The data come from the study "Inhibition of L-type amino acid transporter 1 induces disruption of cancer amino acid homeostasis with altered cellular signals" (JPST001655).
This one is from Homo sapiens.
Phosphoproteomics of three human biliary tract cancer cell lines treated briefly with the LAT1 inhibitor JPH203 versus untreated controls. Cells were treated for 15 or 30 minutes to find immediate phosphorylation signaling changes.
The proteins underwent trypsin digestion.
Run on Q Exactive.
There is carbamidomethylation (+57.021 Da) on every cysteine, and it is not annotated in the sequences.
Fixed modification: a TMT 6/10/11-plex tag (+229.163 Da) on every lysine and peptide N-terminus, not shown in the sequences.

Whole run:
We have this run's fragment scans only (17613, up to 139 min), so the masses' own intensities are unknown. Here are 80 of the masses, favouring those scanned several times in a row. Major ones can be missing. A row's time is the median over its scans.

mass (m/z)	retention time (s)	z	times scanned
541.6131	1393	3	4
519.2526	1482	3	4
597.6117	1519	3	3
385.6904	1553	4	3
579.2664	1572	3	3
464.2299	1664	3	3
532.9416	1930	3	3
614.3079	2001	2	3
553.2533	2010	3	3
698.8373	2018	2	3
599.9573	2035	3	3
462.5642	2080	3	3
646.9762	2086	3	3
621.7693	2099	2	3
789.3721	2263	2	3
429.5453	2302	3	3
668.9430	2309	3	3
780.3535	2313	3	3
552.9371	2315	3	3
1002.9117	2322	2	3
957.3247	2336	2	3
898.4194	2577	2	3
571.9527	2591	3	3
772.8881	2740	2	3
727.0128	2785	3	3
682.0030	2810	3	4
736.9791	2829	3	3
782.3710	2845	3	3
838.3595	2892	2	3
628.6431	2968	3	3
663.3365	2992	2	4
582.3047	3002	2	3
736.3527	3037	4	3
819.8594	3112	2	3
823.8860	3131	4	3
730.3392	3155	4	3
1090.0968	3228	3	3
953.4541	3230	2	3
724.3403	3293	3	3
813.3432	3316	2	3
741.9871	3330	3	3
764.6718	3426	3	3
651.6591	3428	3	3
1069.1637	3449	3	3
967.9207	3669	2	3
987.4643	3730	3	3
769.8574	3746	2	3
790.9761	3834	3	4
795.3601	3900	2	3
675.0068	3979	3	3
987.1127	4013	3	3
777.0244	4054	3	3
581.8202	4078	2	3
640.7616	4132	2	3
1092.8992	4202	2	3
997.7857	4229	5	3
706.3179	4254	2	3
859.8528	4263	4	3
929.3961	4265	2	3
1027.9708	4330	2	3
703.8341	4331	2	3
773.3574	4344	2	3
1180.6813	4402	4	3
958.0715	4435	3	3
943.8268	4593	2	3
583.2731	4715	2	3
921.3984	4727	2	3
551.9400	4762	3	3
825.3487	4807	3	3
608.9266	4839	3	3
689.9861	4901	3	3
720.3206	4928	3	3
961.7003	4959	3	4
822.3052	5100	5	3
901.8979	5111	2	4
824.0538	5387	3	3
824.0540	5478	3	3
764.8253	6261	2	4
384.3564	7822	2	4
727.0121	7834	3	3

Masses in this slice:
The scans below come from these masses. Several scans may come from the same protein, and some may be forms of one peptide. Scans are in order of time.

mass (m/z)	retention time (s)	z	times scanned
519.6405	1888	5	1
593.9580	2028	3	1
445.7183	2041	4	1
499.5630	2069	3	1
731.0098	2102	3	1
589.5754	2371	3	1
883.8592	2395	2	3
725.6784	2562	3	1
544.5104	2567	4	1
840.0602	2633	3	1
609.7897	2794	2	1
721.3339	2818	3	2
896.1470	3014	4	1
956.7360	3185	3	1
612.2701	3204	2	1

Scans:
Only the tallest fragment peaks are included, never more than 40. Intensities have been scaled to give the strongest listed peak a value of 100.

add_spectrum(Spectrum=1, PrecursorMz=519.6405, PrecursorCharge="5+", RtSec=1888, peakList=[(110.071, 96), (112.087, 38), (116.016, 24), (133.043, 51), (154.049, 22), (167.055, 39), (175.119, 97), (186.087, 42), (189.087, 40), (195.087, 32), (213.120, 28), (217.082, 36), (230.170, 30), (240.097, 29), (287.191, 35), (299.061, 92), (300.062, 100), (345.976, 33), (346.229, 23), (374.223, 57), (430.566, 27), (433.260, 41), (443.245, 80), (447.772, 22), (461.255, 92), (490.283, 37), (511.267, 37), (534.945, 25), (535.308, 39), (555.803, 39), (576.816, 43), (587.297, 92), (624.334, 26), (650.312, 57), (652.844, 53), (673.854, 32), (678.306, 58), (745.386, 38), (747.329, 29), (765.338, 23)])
Potential peptides:
1) GSSGCSEAGGAGHEEGRAS[Phospho]PLRR, probability 90%
Protein: (E3-independent) E2 ubiquitin-conjugating enzyme (UBE2O, Q9C0C9)
Assigned peaks:
110.071: imm H
112.087: imm R-NH3
133.043: imm C(cam)
175.119: y1
186.087: internal AGG
230.170: cleaved tag
287.191: b1
346.229: a2
374.223: b2
433.260: a3
443.245: b3-H2O
447.772: y8-H3PO4^2
461.255: b3
576.816: y10-H3PO4^2
650.312: a5
673.854: y12-H3PO4^2
678.306: b5
747.329: b6-H2O
765.338: b6

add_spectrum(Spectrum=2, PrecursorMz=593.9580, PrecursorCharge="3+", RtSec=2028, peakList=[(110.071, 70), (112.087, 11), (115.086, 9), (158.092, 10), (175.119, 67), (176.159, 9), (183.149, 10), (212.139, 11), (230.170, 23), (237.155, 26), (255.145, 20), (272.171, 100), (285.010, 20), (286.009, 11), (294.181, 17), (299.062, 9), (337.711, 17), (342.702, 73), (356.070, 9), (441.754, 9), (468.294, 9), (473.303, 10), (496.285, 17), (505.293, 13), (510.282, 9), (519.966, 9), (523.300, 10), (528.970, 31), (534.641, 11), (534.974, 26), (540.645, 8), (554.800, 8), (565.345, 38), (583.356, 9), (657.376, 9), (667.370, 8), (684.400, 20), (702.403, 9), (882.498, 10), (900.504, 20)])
Potential peptides:
1) SRQT[Phospho]PTHPLT[Phospho]PR, probability 95%
Protein: Origin recognition complex subunit 1 (ORC1, Q13415)
Assigned peaks:
110.071: imm H
112.087: imm R-NH3
158.092: y1-NH3
175.119: y1
230.170: cleaved tag
237.155: b2^2
255.145: y2-NH3
272.171: y2
342.702: b4-H3PO4^2
441.754: b6-H3PO4^2
468.294: y4-H3PO4
473.303: b2
510.282: b7-H3PO4^2
565.345: y5-H3PO4
583.356: b3-H2O
684.400: b4-H3PO4
702.403: y6-H3PO4
882.498: b6-H3PO4
900.504: y8-H3PO4

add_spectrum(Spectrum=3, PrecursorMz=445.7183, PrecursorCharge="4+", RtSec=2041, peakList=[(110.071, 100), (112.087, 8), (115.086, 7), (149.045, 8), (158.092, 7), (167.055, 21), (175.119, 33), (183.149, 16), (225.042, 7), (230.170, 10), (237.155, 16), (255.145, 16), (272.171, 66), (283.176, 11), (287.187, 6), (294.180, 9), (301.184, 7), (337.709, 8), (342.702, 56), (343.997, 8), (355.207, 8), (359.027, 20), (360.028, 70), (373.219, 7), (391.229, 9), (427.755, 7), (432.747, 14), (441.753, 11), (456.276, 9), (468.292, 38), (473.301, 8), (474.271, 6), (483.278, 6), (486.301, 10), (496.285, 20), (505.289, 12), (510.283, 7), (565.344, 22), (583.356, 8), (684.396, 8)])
Same neutral mass as scan 2, in a different charge state and at about the same time. Shared peaks include that scan's b2, b2^2, y1 and y2.
Potential peptides:
1) SRQT[Phospho]PTHPLT[Phospho]PR, probability 98%
Protein: Origin recognition complex subunit 1 (ORC1, Q13415)
Assigned peaks:
110.071: imm H
112.087: imm R-NH3
158.092: y1-NH3
175.119: y1
230.170: cleaved tag
237.155: b2^2
255.145: y2-NH3
272.171: y2
283.176: y5-H3PO4^2
301.184: b3^2
342.702: b4-H3PO4^2
355.207: y3-H3PO4
391.229: b5-H3PO4^2
441.753: b6-H3PO4^2
456.276: b2-NH3
468.292: y4-H3PO4
473.301: b2
510.283: b7-H3PO4^2
565.344: y5-H3PO4
583.356: b3-H2O
684.396: b4-H3PO4

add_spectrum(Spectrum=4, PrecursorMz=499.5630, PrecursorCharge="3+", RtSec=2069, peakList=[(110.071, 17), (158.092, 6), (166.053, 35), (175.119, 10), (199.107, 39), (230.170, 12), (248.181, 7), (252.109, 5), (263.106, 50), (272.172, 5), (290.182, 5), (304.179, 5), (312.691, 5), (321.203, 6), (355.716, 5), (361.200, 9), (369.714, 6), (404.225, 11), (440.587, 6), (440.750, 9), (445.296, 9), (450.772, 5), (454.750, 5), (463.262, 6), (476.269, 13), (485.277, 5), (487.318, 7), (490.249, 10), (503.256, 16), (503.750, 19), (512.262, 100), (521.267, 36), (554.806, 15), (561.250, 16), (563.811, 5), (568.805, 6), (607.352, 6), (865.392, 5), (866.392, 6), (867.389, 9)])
Potential peptides:
1) TRHNS[Phospho]TDLPM[Oxidation], probability 85%
2) TRHNST[Phospho]DLPM[Oxidation], probability 10%
These differ only in where the modification sits.
Protein: Fibroblast growth factor receptor substrate 2 (FRS2, Q8WU20)
Assigned peaks under the best match:
110.071: imm H
166.053: y1
199.107: y2-CH4SO
230.170: cleaved tag
252.109: internal HN
263.106: y2
304.179: b3-NH3^2
312.691: b3^2
361.200: b4-NH3^2
369.714: b4^2
404.225: b5-H3PO4^2
454.750: b6-H3PO4^2
487.318: b2
512.262: b7-H3PO4^2
561.250: b7^2
568.805: b8-H3PO4^2
607.352: b3-NH3

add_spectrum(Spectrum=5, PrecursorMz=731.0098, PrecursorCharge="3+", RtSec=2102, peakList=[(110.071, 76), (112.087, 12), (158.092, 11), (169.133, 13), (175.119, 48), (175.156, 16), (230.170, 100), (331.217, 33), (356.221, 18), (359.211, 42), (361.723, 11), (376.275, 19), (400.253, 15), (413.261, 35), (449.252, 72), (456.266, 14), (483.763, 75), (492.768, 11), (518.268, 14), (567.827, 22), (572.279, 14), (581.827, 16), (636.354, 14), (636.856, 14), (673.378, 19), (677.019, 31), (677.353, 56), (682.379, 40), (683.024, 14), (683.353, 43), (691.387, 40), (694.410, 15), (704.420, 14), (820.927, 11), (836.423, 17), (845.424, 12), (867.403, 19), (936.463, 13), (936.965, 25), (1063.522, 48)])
Potential peptides:
1) EPVRADS[Phospho]PVHM[Oxidation]EQQSR, probability 99%
Protein: Mediator of RNA polymerase II transcription subunit 26 (MED26, O95402)
Assigned peaks:
110.071: imm H
112.087: imm R-NH3
158.092: y1-NH3
175.119: y1
230.170: cleaved tag
331.217: a1
356.221: b4^2
359.211: b1
449.252: b6^2
456.266: b2
483.763: b7-H3PO4^2
518.268: y4
581.827: b9-H3PO4^2
694.410: b4-NH3
867.403: y7-CH4SO
1063.522: y9-CH4SO

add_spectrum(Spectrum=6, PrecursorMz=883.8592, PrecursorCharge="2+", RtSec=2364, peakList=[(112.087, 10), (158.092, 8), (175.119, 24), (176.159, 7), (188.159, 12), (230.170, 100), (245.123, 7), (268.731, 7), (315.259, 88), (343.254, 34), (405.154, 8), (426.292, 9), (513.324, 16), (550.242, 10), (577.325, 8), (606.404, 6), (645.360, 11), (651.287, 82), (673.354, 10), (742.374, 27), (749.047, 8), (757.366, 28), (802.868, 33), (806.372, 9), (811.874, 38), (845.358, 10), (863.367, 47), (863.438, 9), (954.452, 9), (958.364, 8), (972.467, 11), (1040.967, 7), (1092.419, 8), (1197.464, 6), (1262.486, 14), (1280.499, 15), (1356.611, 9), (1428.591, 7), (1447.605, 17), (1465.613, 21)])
Potential peptides:
1) IM[Oxidation]SCS[Phospho]PDTQCSR, probability 99%
Protein: (E3-independent) E2 ubiquitin-conjugating enzyme (UBE2O, Q9C0C9)
Assigned peaks:
112.087: imm R-NH3
158.092: y1-NH3
175.119: y1
230.170: cleaved tag
245.123: y2-NH3
315.259: a1
343.254: b1
405.154: y3-NH3
426.292: b2-CH4SO
513.324: b3-CH4SO
550.242: y4
577.325: b3
651.287: y5
673.354: b4-CH4SO
806.372: b5-H3PO4
845.358: y7-H2O
863.367: y7
1092.419: y9-H3PO4

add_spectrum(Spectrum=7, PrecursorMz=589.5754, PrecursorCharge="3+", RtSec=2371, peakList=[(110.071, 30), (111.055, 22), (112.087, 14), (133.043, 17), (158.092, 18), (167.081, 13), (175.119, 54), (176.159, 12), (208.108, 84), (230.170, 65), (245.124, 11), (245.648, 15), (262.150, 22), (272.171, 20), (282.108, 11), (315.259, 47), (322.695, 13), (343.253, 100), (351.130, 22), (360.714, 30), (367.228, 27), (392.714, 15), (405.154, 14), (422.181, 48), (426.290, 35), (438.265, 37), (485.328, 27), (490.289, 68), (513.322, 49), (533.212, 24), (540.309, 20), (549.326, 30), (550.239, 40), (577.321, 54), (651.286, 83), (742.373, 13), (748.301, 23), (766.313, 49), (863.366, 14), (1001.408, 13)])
The same neutral mass as scan 6, in a different charge state and at about the same time. Shared peaks include scan 6's b1, b3, y1, y4, y5 and y7.
Potential peptides:
1) IM[Oxidation]SCS[Phospho]PDTQCSR, probability 98%
Protein: (E3-independent) E2 ubiquitin-conjugating enzyme (UBE2O, Q9C0C9)
Assigned peaks:
112.087: imm R-NH3
133.043: imm C(cam)
158.092: y1-NH3
175.119: y1
230.170: cleaved tag
245.124: y2-NH3
262.150: y2
315.259: a1
343.253: b1
405.154: y3-NH3
422.181: y3
426.290: b2-CH4SO
490.289: b2
513.322: b3-CH4SO
533.212: y4-NH3
549.326: a3
550.239: y4
577.321: b3
651.286: y5
748.301: y6-H2O
766.313: y6
863.366: y7
1001.408: b6

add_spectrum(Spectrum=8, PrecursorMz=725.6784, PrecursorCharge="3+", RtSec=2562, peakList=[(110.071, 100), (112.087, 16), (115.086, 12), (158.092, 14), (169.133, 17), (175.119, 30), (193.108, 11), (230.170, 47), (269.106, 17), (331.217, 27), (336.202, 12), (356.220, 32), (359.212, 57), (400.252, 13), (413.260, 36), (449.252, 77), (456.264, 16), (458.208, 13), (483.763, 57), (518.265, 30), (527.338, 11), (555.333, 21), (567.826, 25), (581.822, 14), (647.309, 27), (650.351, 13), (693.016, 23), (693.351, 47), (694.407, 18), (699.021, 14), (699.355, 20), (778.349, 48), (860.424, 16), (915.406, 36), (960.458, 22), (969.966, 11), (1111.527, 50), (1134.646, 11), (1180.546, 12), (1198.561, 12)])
Relative to scan 5, the neutral mass is about 15.99 Da lighter. Shared peaks include scan 5's b1, b2, b4^2, b6^2, y1 and y4.
Potential peptides:
1) EPVRADS[Phospho]PVHMEQQSR, probability 99%
Protein: Mediator of RNA polymerase II transcription subunit 26 (MED26, O95402)
Assigned peaks:
110.071: imm H
112.087: imm R-NH3
158.092: y1-NH3
175.119: y1
230.170: cleaved tag
269.106: internal HM
331.217: a1
356.220: b4^2
359.212: b1
449.252: b6^2
456.264: b2
458.208: y7^2
483.763: b7-H3PO4^2
518.265: y4
527.338: a3
555.333: b3
581.822: b9-H3PO4^2
647.309: y5
650.351: b10-H3PO4^2
693.016: precursor-H3PO4^3
693.351: precursor-H3PO4^3+i
694.407: b4-NH3
778.349: y6
915.406: y7
1111.527: y9
1180.546: y10-H3PO4

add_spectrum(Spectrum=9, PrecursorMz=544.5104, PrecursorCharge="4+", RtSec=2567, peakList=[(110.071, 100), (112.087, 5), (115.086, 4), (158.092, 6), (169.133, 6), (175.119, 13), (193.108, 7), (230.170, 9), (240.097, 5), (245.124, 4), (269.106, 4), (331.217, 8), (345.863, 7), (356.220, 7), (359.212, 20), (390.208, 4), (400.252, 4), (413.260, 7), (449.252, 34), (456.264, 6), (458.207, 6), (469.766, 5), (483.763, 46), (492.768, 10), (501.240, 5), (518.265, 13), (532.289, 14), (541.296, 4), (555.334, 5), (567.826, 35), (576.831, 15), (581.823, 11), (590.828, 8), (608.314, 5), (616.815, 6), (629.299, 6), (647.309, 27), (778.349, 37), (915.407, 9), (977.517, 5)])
Same neutral mass as scan 8, in a different charge state and at about the same time. The peaks in common include scan 8's b4^2, b6^2, y1, y4, y5, y6, y7 and y7^2.
Potential peptides:
1) EPVRADS[Phospho]PVHMEQQSR, probability 99%
Protein: Mediator of RNA polymerase II transcription subunit 26 (MED26, O95402)
Assigned peaks:
110.071: imm H
112.087: imm R-NH3
158.092: y1-NH3
175.119: y1
230.170: cleaved tag
245.124: y2-NH3
269.106: internal HM
331.217: a1
356.220: b4^2
359.212: b1
390.208: y3
449.252: b6^2
456.264: b2
458.207: y7^2
483.763: b7-H3PO4^2
501.240: y4-NH3
518.265: y4
532.289: b8-H3PO4^2
555.334: b3
581.823: b9-H3PO4^2
629.299: y5-H2O
647.309: y5
778.349: y6
915.407: y7

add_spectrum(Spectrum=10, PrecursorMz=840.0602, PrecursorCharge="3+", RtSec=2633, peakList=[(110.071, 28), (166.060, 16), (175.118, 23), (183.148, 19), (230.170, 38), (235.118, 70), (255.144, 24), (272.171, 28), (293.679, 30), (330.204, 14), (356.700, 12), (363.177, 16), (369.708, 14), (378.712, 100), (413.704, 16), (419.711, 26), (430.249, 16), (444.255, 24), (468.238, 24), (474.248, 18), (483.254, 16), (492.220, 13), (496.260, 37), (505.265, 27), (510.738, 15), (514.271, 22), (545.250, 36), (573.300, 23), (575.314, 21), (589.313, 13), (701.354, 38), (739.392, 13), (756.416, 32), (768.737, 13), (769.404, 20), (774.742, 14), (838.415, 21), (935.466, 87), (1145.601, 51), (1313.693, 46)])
Potential peptides:
1) AERTS[Phospho]PS[Phospho]SPAPLPHQEATPR, probability 65%
2) AERTS[Phospho]PSS[Phospho]PAPLPHQEATPR, probability 20%
3) AERT[Phospho]SPS[Phospho]SPAPLPHQEATPR, probability 5%
These differ only in where the modification sits.
Protein: Anion exchange protein 2 (SLC4A2, P04920)
Assigned peaks under the best match:
110.071: imm H
175.118: y1
230.170: cleaved tag
235.118: internal PH
255.144: y2-NH3
272.171: y2
293.679: b3^2
363.177: internal PHQ
378.712: b5-H3PO4^2
419.711: y7^2
430.249: b2
444.255: y4
468.238: y8^2
492.220: internal PHQE
510.738: b7-H3PO4^2
573.300: y5
701.354: y6
756.416: b5-H3PO4
838.415: y7
935.466: y8
1145.601: y10
1313.693: y12

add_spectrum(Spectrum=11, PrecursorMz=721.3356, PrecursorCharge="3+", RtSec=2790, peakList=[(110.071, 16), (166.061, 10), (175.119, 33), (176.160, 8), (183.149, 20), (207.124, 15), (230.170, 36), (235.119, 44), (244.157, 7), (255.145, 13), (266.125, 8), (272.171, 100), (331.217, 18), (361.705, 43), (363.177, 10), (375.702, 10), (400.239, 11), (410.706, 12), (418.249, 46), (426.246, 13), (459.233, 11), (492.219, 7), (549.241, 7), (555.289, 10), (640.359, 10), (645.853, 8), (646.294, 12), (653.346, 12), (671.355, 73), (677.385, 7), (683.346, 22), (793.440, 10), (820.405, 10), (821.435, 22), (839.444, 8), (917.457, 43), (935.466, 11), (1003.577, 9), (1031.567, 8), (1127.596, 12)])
Potential peptides:
1) TSPSS[Phospho]PAPLPHQEAT[Phospho]PR, probability 75%
2) TSPS[Phospho]SPAPLPHQEAT[Phospho]PR, probability 25%
These differ only in where the modification sits.
Protein: Anion exchange protein 2 (SLC4A2, P04920)
Assigned peaks under the best match:
110.071: imm H
175.119: y1
207.124: internal PH-CO
230.170: cleaved tag
235.119: internal PH
255.145: y2-NH3
266.125: internal HQ
272.171: y2
331.217: b1
363.177: internal PHQ
400.239: b2-H2O
410.706: y7-H3PO4^2
418.249: b2
426.246: y4-H3PO4
459.233: y8-H3PO4^2
492.219: internal PHQE
555.289: y5-H3PO4
671.355: b5-H3PO4
683.346: y6-H3PO4
820.405: y7-H3PO4
839.444: b7-H3PO4
917.457: y8-H3PO4
1127.596: y10-H3PO4

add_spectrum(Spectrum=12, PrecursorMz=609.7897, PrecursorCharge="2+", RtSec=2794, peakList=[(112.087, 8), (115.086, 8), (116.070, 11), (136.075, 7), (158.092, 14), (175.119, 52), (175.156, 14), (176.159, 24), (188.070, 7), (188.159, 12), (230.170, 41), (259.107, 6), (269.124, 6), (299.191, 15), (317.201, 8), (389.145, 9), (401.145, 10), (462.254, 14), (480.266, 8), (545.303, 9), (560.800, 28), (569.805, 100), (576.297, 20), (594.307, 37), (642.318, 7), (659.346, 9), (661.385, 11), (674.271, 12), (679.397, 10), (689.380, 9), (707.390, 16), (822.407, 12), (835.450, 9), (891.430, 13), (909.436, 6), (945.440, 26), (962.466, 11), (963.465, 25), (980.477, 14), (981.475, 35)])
Potential peptides:
1) S[Phospho]YNLQER, probability 99%
Protein: Anion exchange protein 2 (SLC4A2, P04920)
Assigned peaks:
112.087: imm R-NH3
136.075: imm Y
158.092: y1-NH3
175.119: y1
230.170: cleaved tag
462.254: b2-H3PO4
545.303: y4
560.800: precursor-H3PO4^2
576.297: b3-H3PO4
642.318: y5-NH3
659.346: y5
674.271: b3
689.380: b4-H3PO4
822.407: y6

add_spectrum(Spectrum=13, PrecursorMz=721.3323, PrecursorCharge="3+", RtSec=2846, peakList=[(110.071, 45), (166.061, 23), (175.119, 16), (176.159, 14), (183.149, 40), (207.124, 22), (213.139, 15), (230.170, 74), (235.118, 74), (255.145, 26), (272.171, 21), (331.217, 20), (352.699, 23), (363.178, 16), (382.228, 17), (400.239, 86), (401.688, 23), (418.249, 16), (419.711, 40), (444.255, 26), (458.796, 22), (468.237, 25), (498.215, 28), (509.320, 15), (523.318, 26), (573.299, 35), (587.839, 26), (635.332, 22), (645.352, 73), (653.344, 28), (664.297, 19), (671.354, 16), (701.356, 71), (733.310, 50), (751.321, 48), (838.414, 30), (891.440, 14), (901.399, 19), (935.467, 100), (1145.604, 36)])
Potential peptides:
1) TS[Phospho]PSS[Phospho]PAPLPHQEATPR, probability 50%
2) TS[Phospho]PS[Phospho]SPAPLPHQEATPR, probability 35%
3) TSPS[Phospho]S[Phospho]PAPLPHQEATPR, probability 10%
These differ only in where the modification sits.
Protein: Anion exchange protein 2 (SLC4A2, P04920)
Assigned peaks under the best match:
110.071: imm H
175.119: y1
207.124: internal PH-CO
230.170: cleaved tag
235.118: internal PH
255.145: y2-NH3
272.171: y2
331.217: b1
363.178: internal PHQ
400.239: b2-H3PO4
419.711: y7^2
444.255: y4
468.237: y8^2
498.215: b2
573.299: y5
701.356: y6
751.321: b5-H3PO4
838.414: y7
935.467: y8
1145.604: y10

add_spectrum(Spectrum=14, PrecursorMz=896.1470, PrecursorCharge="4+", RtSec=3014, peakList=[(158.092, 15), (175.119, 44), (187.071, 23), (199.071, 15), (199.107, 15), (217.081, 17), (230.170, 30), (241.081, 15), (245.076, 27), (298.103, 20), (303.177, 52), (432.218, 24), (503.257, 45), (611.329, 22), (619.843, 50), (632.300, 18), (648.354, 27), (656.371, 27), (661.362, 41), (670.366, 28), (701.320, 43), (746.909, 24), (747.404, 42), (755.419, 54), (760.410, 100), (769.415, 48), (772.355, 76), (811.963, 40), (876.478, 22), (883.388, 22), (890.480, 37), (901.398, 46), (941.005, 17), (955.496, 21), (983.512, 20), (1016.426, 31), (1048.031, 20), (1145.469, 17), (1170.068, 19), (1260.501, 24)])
Potential peptides:
1) RRPGASPTGETPTIEEGEEDEDEAS[Phospho]EAEGAR, probability 99%
Protein: Anion exchange protein 2 (SLC4A2, P04920)
Assigned peaks:
158.092: y1-NH3
175.119: y1
187.071: internal GE
199.107: internal PT
217.081: internal ED-CO
230.170: cleaved tag
245.076: internal ED
303.177: y3
432.218: y4
503.257: y5
611.329: b10-NH3^2
619.843: b10^2
632.300: y6
661.362: b11-H2O^2
670.366: b11^2
701.320: y7-H3PO4
760.410: b13-H2O^2
769.415: b13^2
772.355: y8-H3PO4
890.480: b15^2
901.398: y9-H3PO4
983.512: b17^2
1016.426: y10-H3PO4
1048.031: b18^2
1145.469: y11-H3PO4
1170.068: b20^2
1260.501: y12-H3PO4

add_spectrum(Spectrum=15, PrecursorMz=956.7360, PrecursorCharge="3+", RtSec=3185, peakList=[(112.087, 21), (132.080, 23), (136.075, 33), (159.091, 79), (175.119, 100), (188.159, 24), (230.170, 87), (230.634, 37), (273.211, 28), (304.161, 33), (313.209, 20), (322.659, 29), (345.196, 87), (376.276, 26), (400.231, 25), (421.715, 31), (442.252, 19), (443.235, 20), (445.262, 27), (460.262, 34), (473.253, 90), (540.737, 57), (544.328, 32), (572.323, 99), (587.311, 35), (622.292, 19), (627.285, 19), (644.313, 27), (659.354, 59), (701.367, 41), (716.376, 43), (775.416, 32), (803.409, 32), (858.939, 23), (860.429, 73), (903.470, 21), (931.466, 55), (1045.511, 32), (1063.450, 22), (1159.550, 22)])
Potential peptides:
1) DQVSGSGANNTEWDTGYDS[Phospho]DERR, probability 95%
Protein: Fibroblast growth factor receptor substrate 2 (FRS2, Q8WU20)
Assigned peaks:
112.087: imm R-NH3
136.075: imm Y
159.091: imm W
175.119: y1
230.170: cleaved tag
230.634: y3^2
313.209: y2-H2O
322.659: y5-H3PO4^2
345.196: b1
442.252: y3-H2O
443.235: y3-NH3
445.262: a2
460.262: y3
473.253: b2
540.737: y9-H3PO4^2
544.328: a3
572.323: b3
644.313: y5-H3PO4
659.354: b4
716.376: b5
775.416: a6
803.409: b6
860.429: b7
903.470: a8
931.466: b8
1045.511: b9
1159.550: b10

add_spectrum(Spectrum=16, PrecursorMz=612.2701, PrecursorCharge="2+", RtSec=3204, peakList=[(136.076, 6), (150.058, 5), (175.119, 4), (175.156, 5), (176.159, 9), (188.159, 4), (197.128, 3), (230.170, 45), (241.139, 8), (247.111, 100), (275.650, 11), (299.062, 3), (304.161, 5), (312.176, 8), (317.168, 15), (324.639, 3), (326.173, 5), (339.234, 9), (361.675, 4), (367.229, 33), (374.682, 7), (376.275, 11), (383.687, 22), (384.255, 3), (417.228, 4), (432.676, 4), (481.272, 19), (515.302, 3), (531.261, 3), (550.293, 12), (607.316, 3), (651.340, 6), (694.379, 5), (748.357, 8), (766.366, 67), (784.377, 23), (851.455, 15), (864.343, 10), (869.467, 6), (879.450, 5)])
Potential peptides:
1) HNS[Phospho]TDLPM, probability 95%
Protein: Fibroblast growth factor receptor substrate 2 (FRS2, Q8WU20)
Assigned peaks:
150.058: y1
230.170: cleaved tag
247.111: y2
326.173: b4-H3PO4^2
339.234: a1
367.229: b1
383.687: b5-H3PO4^2
432.676: b5^2
481.272: b2
550.293: b3-H3PO4
651.340: b4-H3PO4
766.366: b5-H3PO4
864.343: b5
879.450: b6-H3PO4

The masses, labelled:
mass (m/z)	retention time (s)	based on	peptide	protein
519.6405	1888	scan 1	GSSGCSEAGGAGHEEGRAS[Phospho]PLRR	UBE2O
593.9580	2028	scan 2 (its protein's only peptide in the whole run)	SRQT[Phospho]PTHPLT[Phospho]PR	ORC1 (rests on one peptide)
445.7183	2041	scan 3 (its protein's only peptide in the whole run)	SRQT[Phospho]PTHPLT[Phospho]PR	ORC1 (rests on one peptide)
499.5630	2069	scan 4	TRHNS[Phospho]TDLPM[Oxidation] (site uncertain)	FRS2
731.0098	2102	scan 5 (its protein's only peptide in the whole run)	EPVRADS[Phospho]PVHM[Oxidation]EQQSR	MED26 (rests on one peptide)
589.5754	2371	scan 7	IM[Oxidation]SCS[Phospho]PDTQCSR	UBE2O
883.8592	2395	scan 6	IM[Oxidation]SCS[Phospho]PDTQCSR	UBE2O
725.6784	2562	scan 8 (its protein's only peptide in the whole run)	EPVRADS[Phospho]PVHMEQQSR	MED26 (rests on one peptide)
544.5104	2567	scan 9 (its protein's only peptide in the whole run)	EPVRADS[Phospho]PVHMEQQSR	MED26 (rests on one peptide)
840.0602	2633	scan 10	AERTS[Phospho]PS[Phospho]SPAPLPHQEATPR (site uncertain)	SLC4A2
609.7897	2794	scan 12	S[Phospho]YNLQER	SLC4A2
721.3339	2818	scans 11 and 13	TSPSS[Phospho]PAPLPHQEAT[Phospho]PR (site uncertain)	SLC4A2
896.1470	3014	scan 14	RRPGASPTGETPTIEEGEEDEDEAS[Phospho]EAEGAR	SLC4A2
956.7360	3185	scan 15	DQVSGSGANNTEWDTGYDS[Phospho]DERR	FRS2
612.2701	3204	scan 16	HNS[Phospho]TDLPM	FRS2

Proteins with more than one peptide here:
- Scans 1, 6 and 7: 2 peptides of (E3-independent) E2 ubiquitin-conjugating enzyme (UBE2O, Q9C0C9). These scans cover residues 97-119 and 397-408 of its 1292 residues.
- Scans 4, 15 and 16: 3 peptides of Fibroblast growth factor receptor substrate 2 (FRS2, Q8WU20). These scans cover residues 274-296 and 499-508 of its 508 residues.
- Scans 10, 11, 12, 13 and 14: 4 peptides of Anion exchange protein 2 (SLC4A2, P04920). These scans cover residues 108-138, 166-185 and 232-238 of its 1241 residues.